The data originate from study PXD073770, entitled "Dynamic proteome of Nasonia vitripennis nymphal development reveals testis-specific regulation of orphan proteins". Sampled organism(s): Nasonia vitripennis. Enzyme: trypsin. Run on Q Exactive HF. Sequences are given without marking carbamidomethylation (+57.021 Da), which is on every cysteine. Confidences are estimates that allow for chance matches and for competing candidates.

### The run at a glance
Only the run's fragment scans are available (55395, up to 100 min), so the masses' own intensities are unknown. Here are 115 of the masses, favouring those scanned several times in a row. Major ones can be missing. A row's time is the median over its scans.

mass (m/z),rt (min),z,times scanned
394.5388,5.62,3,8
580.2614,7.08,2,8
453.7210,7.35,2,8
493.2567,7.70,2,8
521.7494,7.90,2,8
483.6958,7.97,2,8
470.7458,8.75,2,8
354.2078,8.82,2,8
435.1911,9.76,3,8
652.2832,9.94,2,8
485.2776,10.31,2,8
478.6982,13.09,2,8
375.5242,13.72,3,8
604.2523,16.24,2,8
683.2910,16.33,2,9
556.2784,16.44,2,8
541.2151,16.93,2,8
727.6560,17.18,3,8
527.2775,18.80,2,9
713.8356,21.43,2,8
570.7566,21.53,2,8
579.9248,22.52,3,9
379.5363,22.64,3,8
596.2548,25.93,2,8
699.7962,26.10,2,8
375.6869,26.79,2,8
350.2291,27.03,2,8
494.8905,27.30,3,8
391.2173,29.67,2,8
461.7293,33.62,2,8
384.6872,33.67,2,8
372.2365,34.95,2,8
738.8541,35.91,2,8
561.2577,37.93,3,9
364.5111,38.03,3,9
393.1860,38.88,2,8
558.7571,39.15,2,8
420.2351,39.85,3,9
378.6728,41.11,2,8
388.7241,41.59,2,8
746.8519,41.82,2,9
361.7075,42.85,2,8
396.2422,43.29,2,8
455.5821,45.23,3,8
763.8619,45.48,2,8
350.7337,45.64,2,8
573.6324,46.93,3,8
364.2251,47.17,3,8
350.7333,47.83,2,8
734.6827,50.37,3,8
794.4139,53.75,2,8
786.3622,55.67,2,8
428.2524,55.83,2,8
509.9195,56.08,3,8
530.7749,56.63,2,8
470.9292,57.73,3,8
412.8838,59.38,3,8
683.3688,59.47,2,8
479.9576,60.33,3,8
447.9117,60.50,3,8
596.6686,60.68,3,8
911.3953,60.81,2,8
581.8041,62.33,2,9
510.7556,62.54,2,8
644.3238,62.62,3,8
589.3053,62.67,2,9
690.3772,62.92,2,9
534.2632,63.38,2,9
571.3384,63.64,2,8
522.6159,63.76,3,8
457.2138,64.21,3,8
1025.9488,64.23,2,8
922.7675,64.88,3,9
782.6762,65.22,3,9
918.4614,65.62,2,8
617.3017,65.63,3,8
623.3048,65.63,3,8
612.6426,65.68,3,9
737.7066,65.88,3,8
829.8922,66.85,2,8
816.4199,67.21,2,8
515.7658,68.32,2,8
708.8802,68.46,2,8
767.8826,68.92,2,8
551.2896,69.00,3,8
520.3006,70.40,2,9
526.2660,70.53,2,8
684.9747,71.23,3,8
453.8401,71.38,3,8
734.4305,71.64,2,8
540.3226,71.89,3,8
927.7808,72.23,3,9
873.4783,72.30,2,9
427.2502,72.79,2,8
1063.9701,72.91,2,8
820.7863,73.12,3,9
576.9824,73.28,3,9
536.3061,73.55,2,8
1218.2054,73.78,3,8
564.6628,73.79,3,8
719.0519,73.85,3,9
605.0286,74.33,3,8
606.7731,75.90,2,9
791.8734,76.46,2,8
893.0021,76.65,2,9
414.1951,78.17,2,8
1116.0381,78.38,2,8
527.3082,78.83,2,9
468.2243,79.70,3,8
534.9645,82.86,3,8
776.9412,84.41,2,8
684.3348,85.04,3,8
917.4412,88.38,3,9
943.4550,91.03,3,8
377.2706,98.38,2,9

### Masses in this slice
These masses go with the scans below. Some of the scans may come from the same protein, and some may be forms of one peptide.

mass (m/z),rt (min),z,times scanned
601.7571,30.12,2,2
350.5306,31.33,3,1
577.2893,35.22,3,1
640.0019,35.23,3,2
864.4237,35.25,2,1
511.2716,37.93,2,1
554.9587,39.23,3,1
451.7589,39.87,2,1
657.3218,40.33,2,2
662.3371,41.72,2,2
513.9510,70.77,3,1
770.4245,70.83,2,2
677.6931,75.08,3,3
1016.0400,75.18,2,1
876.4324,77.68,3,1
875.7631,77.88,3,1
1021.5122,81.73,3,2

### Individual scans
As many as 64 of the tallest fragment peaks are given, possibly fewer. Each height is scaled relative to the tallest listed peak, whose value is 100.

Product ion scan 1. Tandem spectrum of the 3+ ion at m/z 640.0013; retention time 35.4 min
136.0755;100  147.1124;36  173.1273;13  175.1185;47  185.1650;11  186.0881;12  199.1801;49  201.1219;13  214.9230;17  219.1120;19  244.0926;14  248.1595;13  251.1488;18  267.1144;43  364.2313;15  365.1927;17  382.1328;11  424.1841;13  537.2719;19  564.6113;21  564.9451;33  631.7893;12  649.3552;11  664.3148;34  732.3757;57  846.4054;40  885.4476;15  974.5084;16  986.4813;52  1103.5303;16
Suggested sequence: LLHNIHSEEIGSHLYR (99%)
Source protein: Fatty acid synthase (A0A7M7H896)
Interpreted peaks: {"136.0755": "Y immonium", "175.1185": "y(1)", "199.1801": "a(2)", "251.1488": "internal-LH", "364.2313": "b(3)", "365.1927": "internal-LHN", "537.2719": "b(9)²⁺", "564.6113": "y(14)³⁺", "564.9451": "y(14)³⁺ isotope", "664.3148": "y(11)²⁺", "732.3757": "y(6)", "846.4054": "y(14)²⁺", "974.5084": "y(8)", "1103.5303": "y(9)"}

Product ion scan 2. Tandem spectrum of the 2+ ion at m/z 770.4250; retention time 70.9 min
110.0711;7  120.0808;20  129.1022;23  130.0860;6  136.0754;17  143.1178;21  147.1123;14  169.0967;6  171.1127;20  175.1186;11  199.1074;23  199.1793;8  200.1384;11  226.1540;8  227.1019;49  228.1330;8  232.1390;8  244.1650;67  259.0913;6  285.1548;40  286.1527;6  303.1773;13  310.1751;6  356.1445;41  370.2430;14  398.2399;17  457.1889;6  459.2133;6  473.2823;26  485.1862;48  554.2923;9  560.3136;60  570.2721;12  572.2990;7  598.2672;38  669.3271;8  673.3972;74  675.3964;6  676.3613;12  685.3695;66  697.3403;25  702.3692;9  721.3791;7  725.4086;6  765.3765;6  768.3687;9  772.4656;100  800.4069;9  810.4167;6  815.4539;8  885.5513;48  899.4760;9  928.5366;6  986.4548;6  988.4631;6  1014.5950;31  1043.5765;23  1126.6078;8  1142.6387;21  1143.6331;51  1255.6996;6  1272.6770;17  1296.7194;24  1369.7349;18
Suggested sequence: VAPEEEIVISGIAGR (99%)
Source protein: Fatty acid synthase (A0A7M7H896)
Interpreted peaks: {"143.1178": "a(2)", "169.0967": "internal-AP", "171.1127": "b(2)", "175.1186": "y(1)", "199.1074": "internal-PE-CO", "227.1019": "internal-PE", "232.1390": "y(2)", "259.0913": "internal-EE", "286.1527": "y(3)-NH3", "303.1773": "y(3)", "356.1445": "internal-PEE", "473.2823": "y(5)", "485.1862": "internal-PEEE", "560.3136": "y(6)", "598.2672": "internal-PEEEI", "673.3972": "y(7)", "676.3613": "y(13)-H2O²⁺", "685.3695": "y(13)²⁺", "697.3403": "internal-PEEEIV", "768.3687": "b(7)", "772.4656": "y(8)", "885.5513": "y(9)", "1014.5950": "y(10)", "1126.6078": "y(11)-NH3", "1143.6331": "y(11)", "1272.6770": "y(12)", "1369.7349": "y(13)"}
Probably co-isolated: GINIVDIITNKDPK [z=2] - y(1) 147.1123, y(2) 244.1650, b(3) 285.1548, b(4) 398.2399, y(9) 1043.5765, y(10) 1142.6387, b(12) 1296.7194

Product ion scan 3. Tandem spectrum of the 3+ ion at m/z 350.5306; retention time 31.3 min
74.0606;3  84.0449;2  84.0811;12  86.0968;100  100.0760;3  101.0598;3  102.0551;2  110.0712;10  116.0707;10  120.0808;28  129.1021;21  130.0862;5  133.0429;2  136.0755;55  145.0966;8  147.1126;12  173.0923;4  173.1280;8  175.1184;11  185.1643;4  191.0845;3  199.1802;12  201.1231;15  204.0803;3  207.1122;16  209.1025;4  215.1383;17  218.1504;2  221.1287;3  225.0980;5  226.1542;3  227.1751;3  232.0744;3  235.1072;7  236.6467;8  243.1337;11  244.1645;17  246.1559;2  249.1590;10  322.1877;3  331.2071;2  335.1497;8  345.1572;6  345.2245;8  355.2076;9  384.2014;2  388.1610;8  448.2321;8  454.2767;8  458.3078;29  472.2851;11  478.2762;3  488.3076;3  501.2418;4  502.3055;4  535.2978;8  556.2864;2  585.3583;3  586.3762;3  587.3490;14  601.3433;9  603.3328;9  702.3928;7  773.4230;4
Suggested sequence: IYATFVHAK (99%)
Source protein: Fatty acid synthase (A0A7M7H896)
Interpreted peaks: {"74.0606": "y(1)²⁺", "84.0811": "K-NH3 immonium", "86.0968": "L/I immonium", "110.0712": "H immonium", "120.0808": "F immonium", "129.1021": "y(1)-H2O", "130.0862": "y(1)-NH3", "136.0755": "Y immonium", "145.0966": "internal-AT-CO", "147.1126": "y(1)", "173.0923": "internal-AT", "201.1231": "y(2)-NH3", "207.1122": "internal-YA-CO", "209.1025": "internal-HA", "218.1504": "y(2)", "235.1072": "internal-YA", "249.1590": "a(2)", "355.2076": "y(3)", "384.2014": "internal-FVH", "454.2767": "y(4)", "601.3433": "y(5)", "702.3928": "y(6)", "773.4230": "y(7)"}

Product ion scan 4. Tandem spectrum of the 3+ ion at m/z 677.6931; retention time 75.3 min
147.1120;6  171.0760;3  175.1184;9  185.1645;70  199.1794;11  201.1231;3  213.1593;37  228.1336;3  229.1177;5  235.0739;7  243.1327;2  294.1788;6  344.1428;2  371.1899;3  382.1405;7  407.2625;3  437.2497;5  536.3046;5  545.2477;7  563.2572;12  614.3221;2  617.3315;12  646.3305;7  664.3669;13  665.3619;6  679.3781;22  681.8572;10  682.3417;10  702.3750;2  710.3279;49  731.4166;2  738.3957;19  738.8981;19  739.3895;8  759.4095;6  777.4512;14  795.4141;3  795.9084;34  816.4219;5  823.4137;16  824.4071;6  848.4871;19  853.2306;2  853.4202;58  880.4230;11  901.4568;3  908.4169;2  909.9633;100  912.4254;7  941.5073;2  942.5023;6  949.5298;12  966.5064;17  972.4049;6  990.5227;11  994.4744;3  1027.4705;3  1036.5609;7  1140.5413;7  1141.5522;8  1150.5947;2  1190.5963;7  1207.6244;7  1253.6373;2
Suggested sequence: VLLDDLESRPVDIEYVR (90%)
Source protein: Fatty acid synthase (A0A7M7H896)
Interpreted peaks: {"175.1184": "y(1)", "185.1645": "a(2)", "201.1231": "internal-LD-CO", "213.1593": "b(2)", "229.1177": "internal-LD", "243.1327": "internal-LE", "344.1428": "internal-LDD", "437.2497": "y(3)", "617.3315": "y(10)²⁺", "679.3781": "y(5)", "681.8572": "y(11)²⁺", "738.3957": "y(12)²⁺", "738.8981": "y(12)²⁺ isotope", "795.9084": "y(13)²⁺", "853.4202": "y(14)²⁺", "901.4568": "y(15)-NH3²⁺", "909.9633": "y(15)²⁺", "966.5064": "y(16)²⁺", "990.5227": "y(8)"}

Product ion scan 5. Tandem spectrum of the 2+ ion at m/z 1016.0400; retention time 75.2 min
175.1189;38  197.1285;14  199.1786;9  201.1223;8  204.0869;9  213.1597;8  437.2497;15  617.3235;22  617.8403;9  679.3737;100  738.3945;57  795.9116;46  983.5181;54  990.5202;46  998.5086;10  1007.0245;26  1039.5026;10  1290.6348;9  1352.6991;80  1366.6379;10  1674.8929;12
Same neutral mass as scan 4, at another charge and at about the same time. Shared peaks include scan 4's b(2), y(1), y(3), y(5), y(8), y(10)²⁺, y(12)²⁺ and y(13)²⁺.
Suggested sequence: VLLDDLESRPVDIEYVR (99%)
Source protein: Fatty acid synthase (A0A7M7H896)
Interpreted peaks: {"175.1189": "y(1)", "197.1285": "internal-PV", "213.1597": "b(2)", "437.2497": "y(3)", "617.3235": "y(10)²⁺", "679.3737": "y(5)", "738.3945": "y(12)²⁺", "795.9116": "y(13)²⁺", "990.5202": "y(8)", "1007.0245": "precursor-H2O²⁺", "1352.6991": "b(12)"}

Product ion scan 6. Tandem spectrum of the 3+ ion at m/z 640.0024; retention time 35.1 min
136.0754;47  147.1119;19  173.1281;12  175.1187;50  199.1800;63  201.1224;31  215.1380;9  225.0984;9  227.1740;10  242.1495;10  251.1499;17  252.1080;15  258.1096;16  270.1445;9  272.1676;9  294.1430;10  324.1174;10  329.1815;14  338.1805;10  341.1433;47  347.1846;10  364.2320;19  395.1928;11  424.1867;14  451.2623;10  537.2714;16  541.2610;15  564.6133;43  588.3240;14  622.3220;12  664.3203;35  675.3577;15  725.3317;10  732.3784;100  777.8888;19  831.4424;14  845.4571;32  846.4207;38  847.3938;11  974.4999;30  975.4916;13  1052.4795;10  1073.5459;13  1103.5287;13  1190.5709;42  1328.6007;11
Same precursor as scan 1 and at about the same time. Recurring here: that scan's b(9)²⁺, y(1), y(6), y(8), y(9), y(11)²⁺, y(14)²⁺ and y(14)³⁺.
Suggested sequence: LLHNIHSEEIGSHLYR (99%)
Source protein: Fatty acid synthase (A0A7M7H896)
Interpreted peaks: {"136.0754": "Y immonium", "175.1187": "y(1)", "199.1800": "a(2)", "225.0984": "internal-HS", "227.1740": "b(2)", "251.1499": "internal-LH", "252.1080": "internal-HN", "329.1815": "y(5)-H2O²⁺", "338.1805": "y(2)", "364.2320": "b(3)", "451.2623": "y(3)", "537.2714": "b(9)²⁺", "564.6133": "y(14)³⁺", "588.3240": "y(4)", "622.3220": "b(11)²⁺", "664.3203": "y(11)²⁺", "675.3577": "y(5)", "732.3784": "y(6)", "777.8888": "y(13)²⁺", "845.4571": "y(7)", "846.4207": "y(14)²⁺", "974.4999": "y(8)", "1073.5459": "b(9)", "1103.5287": "y(9)", "1190.5709": "y(10)"}

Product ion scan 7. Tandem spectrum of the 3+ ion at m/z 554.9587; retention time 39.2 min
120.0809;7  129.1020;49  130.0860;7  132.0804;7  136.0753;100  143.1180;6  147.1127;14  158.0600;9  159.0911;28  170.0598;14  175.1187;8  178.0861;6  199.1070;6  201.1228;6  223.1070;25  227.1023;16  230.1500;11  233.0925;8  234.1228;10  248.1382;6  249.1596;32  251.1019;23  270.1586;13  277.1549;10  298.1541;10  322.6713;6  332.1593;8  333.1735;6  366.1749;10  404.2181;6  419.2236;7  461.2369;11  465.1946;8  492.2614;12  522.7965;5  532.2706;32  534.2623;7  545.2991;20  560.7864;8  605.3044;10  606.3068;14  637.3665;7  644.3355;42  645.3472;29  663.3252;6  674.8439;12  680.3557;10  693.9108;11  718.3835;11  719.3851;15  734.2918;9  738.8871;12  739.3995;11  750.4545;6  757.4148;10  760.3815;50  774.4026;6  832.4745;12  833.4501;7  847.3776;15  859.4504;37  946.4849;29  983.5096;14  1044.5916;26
Suggested sequence: WKLDHPEIPQNTGK (99%)
Source protein: Fatty acid synthase (A0A7M7H896)
Interpreted peaks: {"129.1020": "y(1)-H2O", "130.0860": "y(1)-NH3", "147.1127": "y(1)", "159.0911": "W immonium", "298.1541": "b(2)-NH3", "322.6713": "y(6)²⁺", "366.1749": "internal-LDH", "419.2236": "y(4)", "492.2614": "y(9)²⁺", "560.7864": "y(10)²⁺", "644.3355": "y(6)", "663.3252": "b(5)-NH3", "674.8439": "y(12)²⁺", "680.3557": "b(5)", "738.8871": "y(13)²⁺", "739.3995": "y(7)-H2O", "757.4148": "y(7)", "760.3815": "b(6)-NH3", "983.5096": "y(9)"}

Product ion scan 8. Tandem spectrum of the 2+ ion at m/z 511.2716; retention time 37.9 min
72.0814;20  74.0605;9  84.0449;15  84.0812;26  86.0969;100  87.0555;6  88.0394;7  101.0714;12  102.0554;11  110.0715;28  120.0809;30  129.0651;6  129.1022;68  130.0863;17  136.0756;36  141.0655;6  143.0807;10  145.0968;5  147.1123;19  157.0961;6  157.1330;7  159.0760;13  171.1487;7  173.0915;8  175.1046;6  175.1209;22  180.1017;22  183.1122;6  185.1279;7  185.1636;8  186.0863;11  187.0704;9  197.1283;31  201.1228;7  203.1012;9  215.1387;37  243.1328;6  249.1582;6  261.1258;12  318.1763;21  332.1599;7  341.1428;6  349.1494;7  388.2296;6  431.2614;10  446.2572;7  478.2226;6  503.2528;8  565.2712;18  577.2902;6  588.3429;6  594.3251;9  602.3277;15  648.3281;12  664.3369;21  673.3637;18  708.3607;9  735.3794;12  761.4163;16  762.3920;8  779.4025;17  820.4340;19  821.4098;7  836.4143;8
Suggested sequence: EIANYLGNK (99%)
Source protein: Fatty acid synthase (A0A7M7H896)
Interpreted peaks: {"84.0449": "E-H2O immonium", "84.0812": "K-NH3 immonium", "86.0969": "L/I immonium", "87.0555": "N immonium", "102.0554": "a(1)", "129.1022": "y(1)-H2O", "130.0863": "y(1)-NH3", "136.0756": "Y immonium", "147.1123": "y(1)", "215.1387": "a(2)", "243.1328": "b(2)", "318.1763": "y(3)", "349.1494": "internal-ANY", "431.2614": "y(4)", "577.2902": "y(5)-NH3", "594.3251": "y(5)", "708.3607": "y(6)", "779.4025": "y(7)"}
Probably co-isolated: TTFAVDNVR [z=2] - b(2) 203.1012, y(3) 388.2296, y(4) 503.2528, y(5) 602.3277, y(6) 673.3637, y(7) 820.4340

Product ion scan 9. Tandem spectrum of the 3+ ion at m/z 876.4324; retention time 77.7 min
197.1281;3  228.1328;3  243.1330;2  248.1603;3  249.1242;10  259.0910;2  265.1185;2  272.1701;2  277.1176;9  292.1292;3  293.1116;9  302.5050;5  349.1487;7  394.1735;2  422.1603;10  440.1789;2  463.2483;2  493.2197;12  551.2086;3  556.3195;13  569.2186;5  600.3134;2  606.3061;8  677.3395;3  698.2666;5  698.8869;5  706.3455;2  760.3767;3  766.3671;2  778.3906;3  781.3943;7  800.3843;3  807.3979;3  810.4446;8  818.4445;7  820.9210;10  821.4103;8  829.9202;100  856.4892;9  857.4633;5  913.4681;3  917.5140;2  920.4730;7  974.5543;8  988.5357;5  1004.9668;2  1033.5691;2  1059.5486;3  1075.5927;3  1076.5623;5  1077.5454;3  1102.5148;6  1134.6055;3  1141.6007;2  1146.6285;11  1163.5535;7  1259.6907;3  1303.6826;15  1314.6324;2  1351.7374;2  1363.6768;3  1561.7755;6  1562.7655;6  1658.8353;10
Suggested sequence: EFYEEIGVPPTSLSYIEAHGTGTK picked at isotope +2 (99%)
Source protein: Fatty acid synthase (A0A7M7H896)
Interpreted peaks: {"197.1281": "internal-VP", "243.1330": "internal-EI", "248.1603": "y(2)", "249.1242": "a(2)", "259.0910": "internal-EE", "265.1185": "internal-YE-CO", "277.1176": "b(2)", "293.1116": "internal-YE", "422.1603": "b(3)-H2O", "440.1789": "b(3)", "463.2483": "y(5)", "551.2086": "b(4)-H2O", "569.2186": "b(4)", "600.3134": "y(6)", "698.2666": "b(5)", "781.3943": "y(15)²⁺", "800.3843": "y(8)", "820.9210": "y(16)-H2O²⁺", "821.4103": "y(16)-NH3²⁺", "829.9202": "y(16)²⁺", "913.4681": "y(9)", "1163.5535": "y(11)", "1363.6768": "y(13)", "1561.7755": "y(15)", "1562.7655": "y(15) isotope", "1658.8353": "y(16)"}

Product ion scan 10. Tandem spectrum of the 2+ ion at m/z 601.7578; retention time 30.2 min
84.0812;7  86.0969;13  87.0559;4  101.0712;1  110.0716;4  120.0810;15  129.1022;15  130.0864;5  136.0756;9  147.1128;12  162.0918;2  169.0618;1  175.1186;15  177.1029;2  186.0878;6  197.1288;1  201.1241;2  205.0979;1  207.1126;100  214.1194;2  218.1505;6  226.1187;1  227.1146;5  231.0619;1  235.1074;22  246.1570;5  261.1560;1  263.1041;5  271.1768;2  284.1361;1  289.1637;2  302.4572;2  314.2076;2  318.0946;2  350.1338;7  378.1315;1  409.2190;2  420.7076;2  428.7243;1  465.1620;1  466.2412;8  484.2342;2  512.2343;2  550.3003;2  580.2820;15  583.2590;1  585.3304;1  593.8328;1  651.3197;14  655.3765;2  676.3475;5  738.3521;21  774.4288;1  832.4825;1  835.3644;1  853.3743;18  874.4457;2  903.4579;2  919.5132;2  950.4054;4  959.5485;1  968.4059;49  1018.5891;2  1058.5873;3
Suggested sequence: SFDDSANGYAR (99%)
Source protein: Fatty acid synthase (A0A7M7H896)
Interpreted peaks: {"87.0559": "N immonium", "120.0810": "F immonium", "136.0756": "Y immonium", "175.1186": "y(1)", "186.0878": "internal-AN", "207.1126": "a(2)", "231.0619": "internal-DD", "235.1074": "b(2)", "246.1570": "y(2)", "263.1041": "internal-FD", "318.0946": "internal-DDS", "350.1338": "b(3)", "378.1315": "internal-FDD", "409.2190": "y(3)", "465.1620": "b(4)", "466.2412": "y(4)", "580.2820": "y(5)", "651.3197": "y(6)", "738.3521": "y(7)", "835.3644": "y(8)-H2O", "853.3743": "y(8)", "968.4059": "y(9)"}

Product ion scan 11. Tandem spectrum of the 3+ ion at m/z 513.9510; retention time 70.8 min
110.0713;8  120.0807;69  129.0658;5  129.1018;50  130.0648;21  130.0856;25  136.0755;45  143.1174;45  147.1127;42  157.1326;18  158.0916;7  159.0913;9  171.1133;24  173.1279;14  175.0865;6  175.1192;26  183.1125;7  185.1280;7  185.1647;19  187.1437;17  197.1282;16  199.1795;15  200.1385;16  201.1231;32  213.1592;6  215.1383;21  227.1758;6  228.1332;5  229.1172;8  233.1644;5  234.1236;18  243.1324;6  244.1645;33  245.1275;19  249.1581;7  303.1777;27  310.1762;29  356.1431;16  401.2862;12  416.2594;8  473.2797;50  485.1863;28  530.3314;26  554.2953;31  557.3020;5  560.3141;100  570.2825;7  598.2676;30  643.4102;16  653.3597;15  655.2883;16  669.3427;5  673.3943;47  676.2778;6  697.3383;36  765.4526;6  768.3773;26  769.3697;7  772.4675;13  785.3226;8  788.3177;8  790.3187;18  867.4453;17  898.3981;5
The same neutral mass as scan 2, in a different charge state and at about the same time. The peaks in common include scan 2's b(2), b(7), y(1), y(3), y(5), y(6), y(7) and y(8).
Suggested sequence: VAPEEEIVISGIAGR (99%)
Source protein: Fatty acid synthase (A0A7M7H896)
Interpreted peaks: {"143.1174": "a(2)", "158.0916": "y(1)-NH3", "171.1133": "b(2)", "175.1192": "y(1)", "303.1777": "y(3)", "356.1431": "internal-PEE", "416.2594": "y(4)", "473.2797": "y(5)", "485.1863": "internal-PEEE", "560.3141": "y(6)", "598.2676": "internal-PEEEI", "655.2883": "b(6)", "673.3943": "y(7)", "697.3383": "internal-PEEEIV", "768.3773": "b(7)", "772.4675": "y(8)", "867.4453": "b(8)"}

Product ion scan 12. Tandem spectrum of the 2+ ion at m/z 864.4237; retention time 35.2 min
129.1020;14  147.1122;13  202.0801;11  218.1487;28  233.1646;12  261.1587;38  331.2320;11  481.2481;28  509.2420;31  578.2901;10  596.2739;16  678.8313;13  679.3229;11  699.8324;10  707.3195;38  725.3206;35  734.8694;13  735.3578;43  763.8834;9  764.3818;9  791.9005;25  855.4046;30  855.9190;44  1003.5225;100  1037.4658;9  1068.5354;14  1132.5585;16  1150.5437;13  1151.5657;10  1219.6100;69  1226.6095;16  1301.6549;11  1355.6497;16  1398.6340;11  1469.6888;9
Suggested sequence: SNLGHSEPASGLCSIAK (99%)
Source protein: Fatty acid synthase (A0A7M7H896)
Interpreted peaks: {"129.1020": "y(1)-H2O", "147.1122": "y(1)", "202.0801": "b(2)", "218.1487": "y(2)", "331.2320": "y(3)", "481.2481": "a(5)", "509.2420": "b(5)", "578.2901": "y(5)", "596.2739": "b(6)", "678.8313": "y(13)²⁺", "707.3195": "b(7)-H2O", "725.3206": "b(7)", "763.8834": "y(15)²⁺", "764.3818": "y(15)²⁺ isotope", "855.4046": "precursor-H2O²⁺", "855.9190": "precursor-NH3²⁺", "1003.5225": "y(10)", "1037.4658": "b(11)", "1132.5585": "y(11)", "1150.5437": "b(12)", "1219.6100": "y(12)"}

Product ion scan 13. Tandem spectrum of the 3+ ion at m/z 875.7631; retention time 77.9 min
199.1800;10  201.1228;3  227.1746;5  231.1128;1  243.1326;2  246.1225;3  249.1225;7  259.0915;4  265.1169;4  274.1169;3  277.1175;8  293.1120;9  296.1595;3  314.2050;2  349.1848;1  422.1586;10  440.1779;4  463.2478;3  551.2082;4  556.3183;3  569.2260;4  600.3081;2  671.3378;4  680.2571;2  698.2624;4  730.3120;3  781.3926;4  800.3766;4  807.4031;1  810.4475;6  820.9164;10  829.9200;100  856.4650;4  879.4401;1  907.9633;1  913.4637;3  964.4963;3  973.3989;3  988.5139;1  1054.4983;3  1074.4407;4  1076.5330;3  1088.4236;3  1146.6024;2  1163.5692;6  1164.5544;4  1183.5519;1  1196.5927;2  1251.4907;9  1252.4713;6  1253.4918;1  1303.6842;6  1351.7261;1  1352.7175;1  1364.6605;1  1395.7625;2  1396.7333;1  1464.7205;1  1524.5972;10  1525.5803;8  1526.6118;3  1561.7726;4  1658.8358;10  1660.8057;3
Suggested sequence: EFYEEIGVPPTSLSYIEAHGTGTK (99%)
Source protein: Fatty acid synthase (A0A7M7H896)
Interpreted peaks: {"201.1228": "internal-SL", "243.1326": "internal-EI", "249.1225": "a(2)", "259.0915": "internal-EE", "265.1169": "internal-YE-CO", "277.1175": "b(2)", "293.1120": "internal-YE", "296.1595": "internal-PPT", "440.1779": "b(3)", "463.2478": "y(5)", "551.2082": "b(4)-H2O", "569.2260": "b(4)", "600.3081": "y(6)", "671.3378": "y(7)", "680.2571": "b(5)-H2O", "698.2624": "b(5)", "781.3926": "y(15)²⁺", "800.3766": "y(8)", "820.9164": "y(16)-H2O²⁺", "829.9200": "y(16)²⁺", "879.4401": "y(17)²⁺", "907.9633": "y(18)²⁺", "913.4637": "y(9)", "964.4963": "y(19)²⁺", "1076.5330": "y(10)", "1163.5692": "y(11)", "1464.7205": "y(14)", "1561.7726": "y(15)", "1658.8358": "y(16)"}

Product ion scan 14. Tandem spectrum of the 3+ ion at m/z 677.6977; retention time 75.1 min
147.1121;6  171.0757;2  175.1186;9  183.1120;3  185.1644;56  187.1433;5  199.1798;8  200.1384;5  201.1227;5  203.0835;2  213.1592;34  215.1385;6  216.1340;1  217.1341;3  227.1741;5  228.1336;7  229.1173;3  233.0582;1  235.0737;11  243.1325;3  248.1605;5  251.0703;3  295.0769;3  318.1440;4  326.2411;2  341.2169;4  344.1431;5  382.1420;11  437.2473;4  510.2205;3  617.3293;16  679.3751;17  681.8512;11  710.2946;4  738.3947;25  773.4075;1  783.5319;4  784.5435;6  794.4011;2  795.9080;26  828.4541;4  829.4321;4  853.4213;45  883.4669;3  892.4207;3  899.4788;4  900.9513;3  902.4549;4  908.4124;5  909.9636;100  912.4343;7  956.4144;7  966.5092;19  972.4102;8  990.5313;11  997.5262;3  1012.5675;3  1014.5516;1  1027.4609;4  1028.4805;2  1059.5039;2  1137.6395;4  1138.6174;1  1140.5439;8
The same neutral mass as scan 5, at another charge and at about the same time. The peaks in common include scan 5's b(2), y(1), y(3), y(5), y(8), y(10)²⁺, y(12)²⁺ and y(13)²⁺.
Suggested sequence: VLLDDLESRPVDIEYVR (99%)
Source protein: Fatty acid synthase (A0A7M7H896)
Interpreted peaks: {"175.1186": "y(1)", "185.1644": "a(2)", "199.1798": "internal-LL-CO", "201.1227": "internal-LD-CO", "213.1592": "b(2)", "215.1385": "internal-LE-CO", "227.1741": "internal-LL", "229.1173": "internal-LD", "243.1325": "internal-LE", "326.2411": "b(3)", "344.1431": "internal-LDD", "437.2473": "y(3)", "617.3293": "y(10)²⁺", "679.3751": "y(5)", "681.8512": "y(11)²⁺", "738.3947": "y(12)²⁺", "794.4011": "y(6)", "795.9080": "y(13)²⁺", "853.4213": "y(14)²⁺", "900.9513": "y(15)-H2O²⁺", "909.9636": "y(15)²⁺", "966.5092": "y(16)²⁺", "990.5313": "y(8)", "1138.6174": "b(10)"}

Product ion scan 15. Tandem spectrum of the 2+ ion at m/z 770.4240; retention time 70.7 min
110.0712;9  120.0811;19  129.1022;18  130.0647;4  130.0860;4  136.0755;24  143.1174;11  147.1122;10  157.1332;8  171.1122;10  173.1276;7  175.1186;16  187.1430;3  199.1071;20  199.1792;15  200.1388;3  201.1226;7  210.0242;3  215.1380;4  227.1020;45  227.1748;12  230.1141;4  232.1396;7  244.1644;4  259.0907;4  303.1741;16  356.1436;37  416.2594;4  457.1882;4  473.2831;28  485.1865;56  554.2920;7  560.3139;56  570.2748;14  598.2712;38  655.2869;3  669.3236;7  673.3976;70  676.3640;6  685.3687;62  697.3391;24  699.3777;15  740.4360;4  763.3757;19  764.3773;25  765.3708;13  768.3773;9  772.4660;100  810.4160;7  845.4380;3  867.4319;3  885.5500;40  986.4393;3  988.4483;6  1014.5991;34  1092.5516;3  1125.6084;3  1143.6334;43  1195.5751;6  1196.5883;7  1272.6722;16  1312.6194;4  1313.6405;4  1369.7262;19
Same precursor as scan 2 and at about the same time. Shared peaks include scan 2's y(7), y(8), y(9), y(10), y(11), y(12), y(13) and y(13)²⁺.
Suggested sequence: VAPEEEIVISGIAGR (99%)
Source protein: Fatty acid synthase (A0A7M7H896)
Interpreted peaks: {"143.1174": "a(2)", "171.1122": "b(2)", "173.1276": "internal-IS-CO", "175.1186": "y(1)", "199.1071": "internal-PE-CO", "201.1226": "internal-IS", "227.1020": "internal-PE", "232.1396": "y(2)", "259.0907": "internal-EE", "303.1741": "y(3)", "356.1436": "internal-PEE", "416.2594": "y(4)", "473.2831": "y(5)", "485.1865": "internal-PEEE", "560.3139": "y(6)", "598.2712": "internal-PEEEI", "655.2869": "b(6)", "673.3976": "y(7)", "676.3640": "y(13)-H2O²⁺", "685.3687": "y(13)²⁺", "697.3391": "internal-PEEEIV", "768.3773": "b(7)", "772.4660": "y(8)", "885.5500": "y(9)", "1014.5991": "y(10)", "1143.6334": "y(11)", "1272.6722": "y(12)", "1369.7262": "y(13)"}

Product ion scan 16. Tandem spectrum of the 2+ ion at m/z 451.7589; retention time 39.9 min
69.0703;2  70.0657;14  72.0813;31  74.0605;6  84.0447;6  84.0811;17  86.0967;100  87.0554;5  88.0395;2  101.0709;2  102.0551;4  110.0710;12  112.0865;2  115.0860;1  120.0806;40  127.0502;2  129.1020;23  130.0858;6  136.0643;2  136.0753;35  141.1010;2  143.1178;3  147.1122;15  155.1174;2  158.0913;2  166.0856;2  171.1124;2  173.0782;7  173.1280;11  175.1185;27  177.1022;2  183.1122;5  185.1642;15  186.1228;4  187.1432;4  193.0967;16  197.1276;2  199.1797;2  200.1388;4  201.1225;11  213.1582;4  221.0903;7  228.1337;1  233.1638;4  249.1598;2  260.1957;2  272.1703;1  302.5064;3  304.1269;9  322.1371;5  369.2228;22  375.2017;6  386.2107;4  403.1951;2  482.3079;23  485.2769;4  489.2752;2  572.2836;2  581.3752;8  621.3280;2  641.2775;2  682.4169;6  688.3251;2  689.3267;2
Suggested sequence: GYTVLPPR (99%)
Source protein: Fatty acid synthase (A0A7M7H896)
Interpreted peaks: {"70.0657": "P immonium", "72.0813": "V immonium", "74.0605": "T immonium", "86.0967": "L/I immonium", "112.0865": "R-NH3 immonium", "136.0753": "Y immonium", "158.0913": "y(1)-NH3", "173.1280": "internal-TV-CO", "175.1185": "y(1)", "183.1122": "internal-TV-H2O", "185.1642": "internal-VL-CO", "193.0967": "a(2)", "201.1225": "internal-TV", "213.1582": "internal-VL", "221.0903": "b(2)", "272.1703": "y(2)", "304.1269": "b(3)-H2O", "322.1371": "b(3)", "369.2228": "y(3)", "403.1951": "b(4)-H2O", "482.3079": "y(4)", "581.3752": "y(5)", "682.4169": "y(6)"}

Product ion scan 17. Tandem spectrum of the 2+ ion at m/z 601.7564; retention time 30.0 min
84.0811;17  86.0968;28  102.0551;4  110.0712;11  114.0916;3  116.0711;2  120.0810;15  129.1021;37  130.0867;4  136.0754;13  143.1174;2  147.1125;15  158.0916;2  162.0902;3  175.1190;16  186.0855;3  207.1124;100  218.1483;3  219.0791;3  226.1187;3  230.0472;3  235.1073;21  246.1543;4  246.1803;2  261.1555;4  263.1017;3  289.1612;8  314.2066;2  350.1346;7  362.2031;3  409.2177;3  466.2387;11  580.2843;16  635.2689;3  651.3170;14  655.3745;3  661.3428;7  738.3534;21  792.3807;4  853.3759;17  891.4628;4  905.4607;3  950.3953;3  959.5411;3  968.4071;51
Same precursor as scan 10 and at about the same time. The peaks in common include that scan's y(2), y(3), y(4), y(5), y(6), y(7), y(8) and y(9).
Suggested sequence: SFDDSANGYAR (99%)
Source protein: Fatty acid synthase (A0A7M7H896)
Interpreted peaks: {"120.0810": "F immonium", "136.0754": "Y immonium", "158.0916": "y(1)-NH3", "175.1190": "y(1)", "186.0855": "internal-AN", "207.1124": "a(2)", "235.1073": "b(2)", "246.1543": "y(2)", "263.1017": "internal-FD", "350.1346": "b(3)", "409.2177": "y(3)", "466.2387": "y(4)", "580.2843": "y(5)", "651.3170": "y(6)", "738.3534": "y(7)", "853.3759": "y(8)", "950.3953": "y(9)-H2O", "968.4071": "y(9)"}

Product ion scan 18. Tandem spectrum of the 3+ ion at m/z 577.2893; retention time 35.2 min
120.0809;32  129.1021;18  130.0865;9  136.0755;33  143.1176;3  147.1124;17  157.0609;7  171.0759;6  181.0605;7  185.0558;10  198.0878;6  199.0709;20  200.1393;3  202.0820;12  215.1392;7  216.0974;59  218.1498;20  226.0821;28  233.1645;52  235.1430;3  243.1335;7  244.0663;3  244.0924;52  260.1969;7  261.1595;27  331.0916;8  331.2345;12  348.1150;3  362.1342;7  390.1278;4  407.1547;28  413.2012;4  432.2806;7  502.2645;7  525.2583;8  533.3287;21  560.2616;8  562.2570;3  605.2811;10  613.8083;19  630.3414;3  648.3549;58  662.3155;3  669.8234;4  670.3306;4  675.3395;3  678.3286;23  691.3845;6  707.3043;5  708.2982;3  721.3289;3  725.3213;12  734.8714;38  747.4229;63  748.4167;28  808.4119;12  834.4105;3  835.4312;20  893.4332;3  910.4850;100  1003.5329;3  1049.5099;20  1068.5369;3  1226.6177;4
Suggested sequence: SNLGHSEPASGLCSIAK picked at isotope +2 (99%)
Source protein: Fatty acid synthase (A0A7M7H896)
Interpreted peaks: {"129.1021": "y(1)-H2O", "130.0865": "y(1)-NH3", "147.1124": "y(1)", "185.0558": "b(2)-NH3", "200.1393": "y(2)-H2O", "202.0820": "b(2)", "218.1498": "y(2)", "331.2345": "y(3)", "502.2645": "y(10)²⁺", "669.8234": "y(13)-H2O²⁺", "670.3306": "y(13)-H2O²⁺ isotope", "691.3845": "y(6)", "707.3043": "b(7)-H2O", "708.2982": "b(7)-NH3", "725.3213": "b(7)", "835.4312": "y(8)", "1003.5329": "y(10)"}

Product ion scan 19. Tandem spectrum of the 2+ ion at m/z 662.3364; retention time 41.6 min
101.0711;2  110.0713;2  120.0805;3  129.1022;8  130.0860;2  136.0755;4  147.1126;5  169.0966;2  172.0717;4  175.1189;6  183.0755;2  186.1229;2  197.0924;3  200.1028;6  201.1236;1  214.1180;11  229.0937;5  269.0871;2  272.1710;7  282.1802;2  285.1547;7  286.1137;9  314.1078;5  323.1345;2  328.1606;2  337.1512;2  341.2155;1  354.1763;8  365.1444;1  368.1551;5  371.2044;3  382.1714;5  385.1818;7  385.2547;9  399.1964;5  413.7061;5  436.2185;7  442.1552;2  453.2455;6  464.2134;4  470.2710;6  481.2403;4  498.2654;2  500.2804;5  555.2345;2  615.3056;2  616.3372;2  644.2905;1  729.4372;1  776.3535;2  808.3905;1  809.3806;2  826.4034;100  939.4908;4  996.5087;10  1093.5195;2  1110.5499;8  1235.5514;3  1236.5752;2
Suggested sequence: VNNGLPNDDLPR (99%)
Source protein: Fatty acid synthase (A0A7M7H896)
Interpreted peaks: {"172.0717": "internal-NG", "175.1189": "y(1)", "186.1229": "a(2)", "197.0924": "b(2)-NH3", "214.1180": "b(2)", "229.0937": "internal-NN", "272.1710": "y(2)", "285.1547": "internal-NGL", "286.1137": "internal-NNG", "328.1606": "b(3)", "368.1551": "b(4)-NH3", "385.1818": "b(4)", "385.2547": "y(3)", "399.1964": "internal-NNGL", "413.7061": "y(7)²⁺", "442.1552": "internal-PNDD", "470.2710": "a(5)", "481.2403": "b(5)-NH3", "498.2654": "b(5)", "500.2804": "y(4)", "615.3056": "y(5)", "808.3905": "y(7)-H2O", "809.3806": "y(7)-NH3", "826.4034": "y(7)", "939.4908": "y(8)", "996.5087": "y(9)", "1093.5195": "y(10)-NH3", "1110.5499": "y(10)"}

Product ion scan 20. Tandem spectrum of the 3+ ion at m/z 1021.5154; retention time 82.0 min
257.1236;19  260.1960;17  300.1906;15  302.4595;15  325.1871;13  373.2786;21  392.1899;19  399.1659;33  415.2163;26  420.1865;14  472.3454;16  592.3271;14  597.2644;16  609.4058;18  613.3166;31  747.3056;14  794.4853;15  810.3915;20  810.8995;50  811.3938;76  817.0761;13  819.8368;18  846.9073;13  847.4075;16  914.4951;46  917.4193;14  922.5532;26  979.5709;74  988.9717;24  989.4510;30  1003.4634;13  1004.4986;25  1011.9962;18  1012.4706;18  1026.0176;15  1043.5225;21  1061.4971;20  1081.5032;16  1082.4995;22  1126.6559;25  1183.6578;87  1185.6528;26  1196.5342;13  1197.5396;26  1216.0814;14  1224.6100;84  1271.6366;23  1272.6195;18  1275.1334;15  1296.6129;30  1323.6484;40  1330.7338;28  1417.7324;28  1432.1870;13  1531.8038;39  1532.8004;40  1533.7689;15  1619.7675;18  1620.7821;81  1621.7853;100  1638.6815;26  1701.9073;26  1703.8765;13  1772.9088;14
Suggested sequence: VVTDPTPWDGGYAGINSFGFGGANAHVLLK picked at isotope +2 (99%)
Source protein: Fatty acid synthase (A0A7M7H896)
Interpreted peaks: {"257.1236": "internal-ANA", "260.1960": "y(2)", "300.1906": "b(3)", "373.2786": "y(3)", "399.1659": "internal-PWD", "415.2163": "b(4)", "472.3454": "y(4)", "592.3271": "y(12)²⁺", "597.2644": "internal-PTPWD", "609.4058": "y(5)", "613.3166": "b(6)", "794.4853": "y(7)", "922.5532": "y(9)", "979.5709": "y(10)", "1126.6559": "y(11)", "1183.6578": "y(12)", "1216.0814": "y(24)-NH3²⁺", "1224.6100": "y(24)²⁺", "1275.1334": "y(25)²⁺", "1323.6484": "y(26)²⁺", "1330.7338": "y(13)", "1417.7324": "y(14)", "1531.8038": "y(15)", "1532.8004": "y(15) isotope", "1701.9073": "y(17)", "1772.9088": "y(18)"}

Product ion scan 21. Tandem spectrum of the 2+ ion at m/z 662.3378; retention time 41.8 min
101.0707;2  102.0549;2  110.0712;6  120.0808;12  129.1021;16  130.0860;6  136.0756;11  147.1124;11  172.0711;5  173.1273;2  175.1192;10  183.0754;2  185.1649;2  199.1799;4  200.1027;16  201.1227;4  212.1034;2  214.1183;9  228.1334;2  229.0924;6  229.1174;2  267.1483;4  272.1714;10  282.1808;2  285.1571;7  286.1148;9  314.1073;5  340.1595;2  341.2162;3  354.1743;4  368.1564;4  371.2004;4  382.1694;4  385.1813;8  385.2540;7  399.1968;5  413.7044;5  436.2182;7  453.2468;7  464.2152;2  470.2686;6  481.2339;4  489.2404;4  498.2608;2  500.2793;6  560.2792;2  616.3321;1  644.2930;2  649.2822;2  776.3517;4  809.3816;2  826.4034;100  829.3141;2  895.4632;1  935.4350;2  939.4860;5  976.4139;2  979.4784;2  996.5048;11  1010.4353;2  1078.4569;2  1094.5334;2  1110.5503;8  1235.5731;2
The same precursor as scan 19 and at about the same time. The peaks in common include scan 19's y(2), y(3), y(4), y(7), y(7)²⁺, y(8), y(9) and y(10).
Suggested sequence: VNNGLPNDDLPR (99%)
Source protein: Fatty acid synthase (A0A7M7H896)
Interpreted peaks: {"172.0711": "internal-NG", "175.1192": "y(1)", "201.1227": "internal-DL-CO", "212.1034": "internal-PN", "214.1183": "b(2)", "229.0924": "internal-NN", "229.1174": "internal-DL", "272.1714": "y(2)", "285.1571": "internal-NGL", "286.1148": "internal-NNG", "368.1564": "b(4)-NH3", "385.1813": "b(4)", "385.2540": "y(3)", "399.1968": "internal-NNGL", "413.7044": "y(7)²⁺", "470.2686": "a(5)", "481.2339": "b(5)-NH3", "498.2608": "b(5)", "500.2793": "y(4)", "809.3816": "y(7)-NH3", "826.4034": "y(7)", "939.4860": "y(8)", "979.4784": "y(9)-NH3", "996.5048": "y(9)", "1110.5503": "y(10)"}

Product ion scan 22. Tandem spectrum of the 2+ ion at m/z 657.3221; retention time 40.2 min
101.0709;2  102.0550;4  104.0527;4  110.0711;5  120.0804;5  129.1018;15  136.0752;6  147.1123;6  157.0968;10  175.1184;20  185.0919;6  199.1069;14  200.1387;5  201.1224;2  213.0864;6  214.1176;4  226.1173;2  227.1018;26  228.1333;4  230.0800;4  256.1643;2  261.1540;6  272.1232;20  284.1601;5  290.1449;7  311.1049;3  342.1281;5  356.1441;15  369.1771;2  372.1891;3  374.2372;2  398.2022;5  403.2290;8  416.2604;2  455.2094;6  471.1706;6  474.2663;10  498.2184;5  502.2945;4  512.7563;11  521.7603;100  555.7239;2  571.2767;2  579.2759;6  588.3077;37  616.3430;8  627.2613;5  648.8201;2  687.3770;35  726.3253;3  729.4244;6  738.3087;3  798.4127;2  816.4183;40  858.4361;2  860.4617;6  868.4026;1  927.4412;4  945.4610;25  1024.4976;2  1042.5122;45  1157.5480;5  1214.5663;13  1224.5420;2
Suggested sequence: VGDPEEVNALDR (99%)
Source protein: Fatty acid synthase (A0A7M7H896)
Interpreted peaks: {"102.0550": "E immonium", "129.1018": "a(2)", "157.0968": "b(2)", "175.1184": "y(1)", "185.0919": "internal-DP-CO", "199.1069": "internal-PE-CO", "213.0864": "internal-DP", "214.1176": "internal-VN", "227.1018": "internal-PE", "272.1232": "b(3)", "290.1449": "y(2)", "342.1281": "internal-DPE", "356.1441": "internal-PEE", "369.1771": "b(4)", "403.2290": "y(3)", "455.2094": "internal-PEEV", "471.1706": "internal-DPEE", "474.2663": "y(4)", "498.2184": "b(5)", "512.7563": "y(9)-H2O²⁺", "521.7603": "y(9)²⁺", "571.2767": "y(5)-NH3", "579.2759": "y(10)²⁺", "588.3077": "y(5)", "627.2613": "b(6)", "687.3770": "y(6)", "726.3253": "b(7)", "798.4127": "y(7)-H2O", "816.4183": "y(7)", "945.4610": "y(8)", "1024.4976": "b(10)", "1042.5122": "y(9)", "1157.5480": "y(10)", "1214.5663": "y(11)"}
Probably co-isolated: M[+15.9949]SM[+15.9949]KEVDEQMLNIQNK [z=3] - y(1) 147.1123, y(2) 261.1540, y(4) 502.2945, y(5) 616.3430, y(6) 729.4244, y(7) 860.4617

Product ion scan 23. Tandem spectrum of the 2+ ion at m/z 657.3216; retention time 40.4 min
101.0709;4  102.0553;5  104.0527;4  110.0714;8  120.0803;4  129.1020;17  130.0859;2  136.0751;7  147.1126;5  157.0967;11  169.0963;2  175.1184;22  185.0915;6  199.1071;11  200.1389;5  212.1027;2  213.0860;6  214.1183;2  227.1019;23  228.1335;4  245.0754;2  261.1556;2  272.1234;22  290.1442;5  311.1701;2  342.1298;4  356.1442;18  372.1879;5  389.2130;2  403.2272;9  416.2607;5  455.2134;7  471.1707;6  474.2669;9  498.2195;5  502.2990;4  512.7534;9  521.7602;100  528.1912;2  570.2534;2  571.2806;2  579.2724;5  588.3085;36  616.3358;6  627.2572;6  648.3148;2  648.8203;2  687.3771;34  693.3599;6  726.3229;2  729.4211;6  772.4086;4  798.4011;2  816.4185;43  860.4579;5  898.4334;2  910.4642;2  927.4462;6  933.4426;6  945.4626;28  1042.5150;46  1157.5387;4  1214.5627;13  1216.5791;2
The same precursor as scan 22 and at about the same time. The peaks in common include that scan's y(6), y(7), y(8), y(9), y(9)²⁺, y(10), y(10)²⁺ and y(11).
Suggested sequence: VGDPEEVNALDR (99%)
Source protein: Fatty acid synthase (A0A7M7H896)
Interpreted peaks: {"102.0553": "E immonium", "129.1020": "a(2)", "157.0967": "b(2)", "175.1184": "y(1)", "185.0915": "internal-DP-CO", "199.1071": "internal-PE-CO", "213.0860": "internal-DP", "214.1183": "internal-VN", "227.1019": "internal-PE", "272.1234": "b(3)", "290.1442": "y(2)", "342.1298": "internal-DPE", "356.1442": "internal-PEE", "403.2272": "y(3)", "455.2134": "internal-PEEV", "471.1707": "internal-DPEE", "474.2669": "y(4)", "498.2195": "b(5)", "512.7534": "y(9)-H2O²⁺", "521.7602": "y(9)²⁺", "571.2806": "y(5)-NH3", "579.2724": "y(10)²⁺", "588.3085": "y(5)", "627.2572": "b(6)", "648.3148": "precursor-H2O²⁺", "648.8203": "precursor-H2O²⁺ isotope", "687.3771": "y(6)", "726.3229": "b(7)", "798.4011": "y(7)-H2O", "816.4185": "y(7)", "927.4462": "y(8)-H2O", "945.4626": "y(8)", "1042.5150": "y(9)", "1157.5387": "y(10)", "1214.5627": "y(11)"}
Probably co-isolated: M[+15.9949]SM[+15.9949]KEVDEQMLNIQNK [z=3] - y(1) 147.1126, y(2) 261.1556, y(3) 389.2130, y(4) 502.2990, y(5) 616.3358, y(6) 729.4211, y(7) 860.4579

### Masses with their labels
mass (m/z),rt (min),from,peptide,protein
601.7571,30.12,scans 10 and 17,SFDDSANGYAR,Fatty acid synthase (A0A7M7H896)
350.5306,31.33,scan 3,IYATFVHAK,Fatty acid synthase (A0A7M7H896)
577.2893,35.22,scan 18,SNLGHSEPASGLCSIAK picked at isotope +2,Fatty acid synthase (A0A7M7H896)
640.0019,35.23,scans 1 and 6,LLHNIHSEEIGSHLYR,Fatty acid synthase (A0A7M7H896)
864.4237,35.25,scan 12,SNLGHSEPASGLCSIAK,Fatty acid synthase (A0A7M7H896)
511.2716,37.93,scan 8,EIANYLGNK,Fatty acid synthase (A0A7M7H896)
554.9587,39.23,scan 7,WKLDHPEIPQNTGK,Fatty acid synthase (A0A7M7H896)
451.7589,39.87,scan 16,GYTVLPPR,Fatty acid synthase (A0A7M7H896)
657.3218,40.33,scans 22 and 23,VGDPEEVNALDR,Fatty acid synthase (A0A7M7H896)
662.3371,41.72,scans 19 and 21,VNNGLPNDDLPR,Fatty acid synthase (A0A7M7H896)
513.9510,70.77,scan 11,VAPEEEIVISGIAGR,Fatty acid synthase (A0A7M7H896)
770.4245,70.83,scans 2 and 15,VAPEEEIVISGIAGR,Fatty acid synthase (A0A7M7H896)
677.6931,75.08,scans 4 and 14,VLLDDLESRPVDIEYVR,Fatty acid synthase (A0A7M7H896)
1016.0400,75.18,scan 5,VLLDDLESRPVDIEYVR,Fatty acid synthase (A0A7M7H896)
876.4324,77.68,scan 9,EFYEEIGVPPTSLSYIEAHGTGTK picked at isotope +2,Fatty acid synthase (A0A7M7H896)
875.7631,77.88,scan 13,EFYEEIGVPPTSLSYIEAHGTGTK,Fatty acid synthase (A0A7M7H896)
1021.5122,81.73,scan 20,VVTDPTPWDGGYAGINSFGFGGANAHVLLK picked at isotope +2,Fatty acid synthase (A0A7M7H896)

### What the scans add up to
- Scans 1, 2, 3, 4, 5, 6, 7, 8, 9, 10, 11, 12, 13, 14, 15, 16, 17, 18, 19, 20, 21, 22 and 23: 13 peptides of Fatty acid synthase (A0A7M7H896). These scans cover residues 19-33, 61-74, 235-245, 263-271, 296-331, 348-364, 397-426, 433-444, 458-498 and 507-515 of its 2415 residues.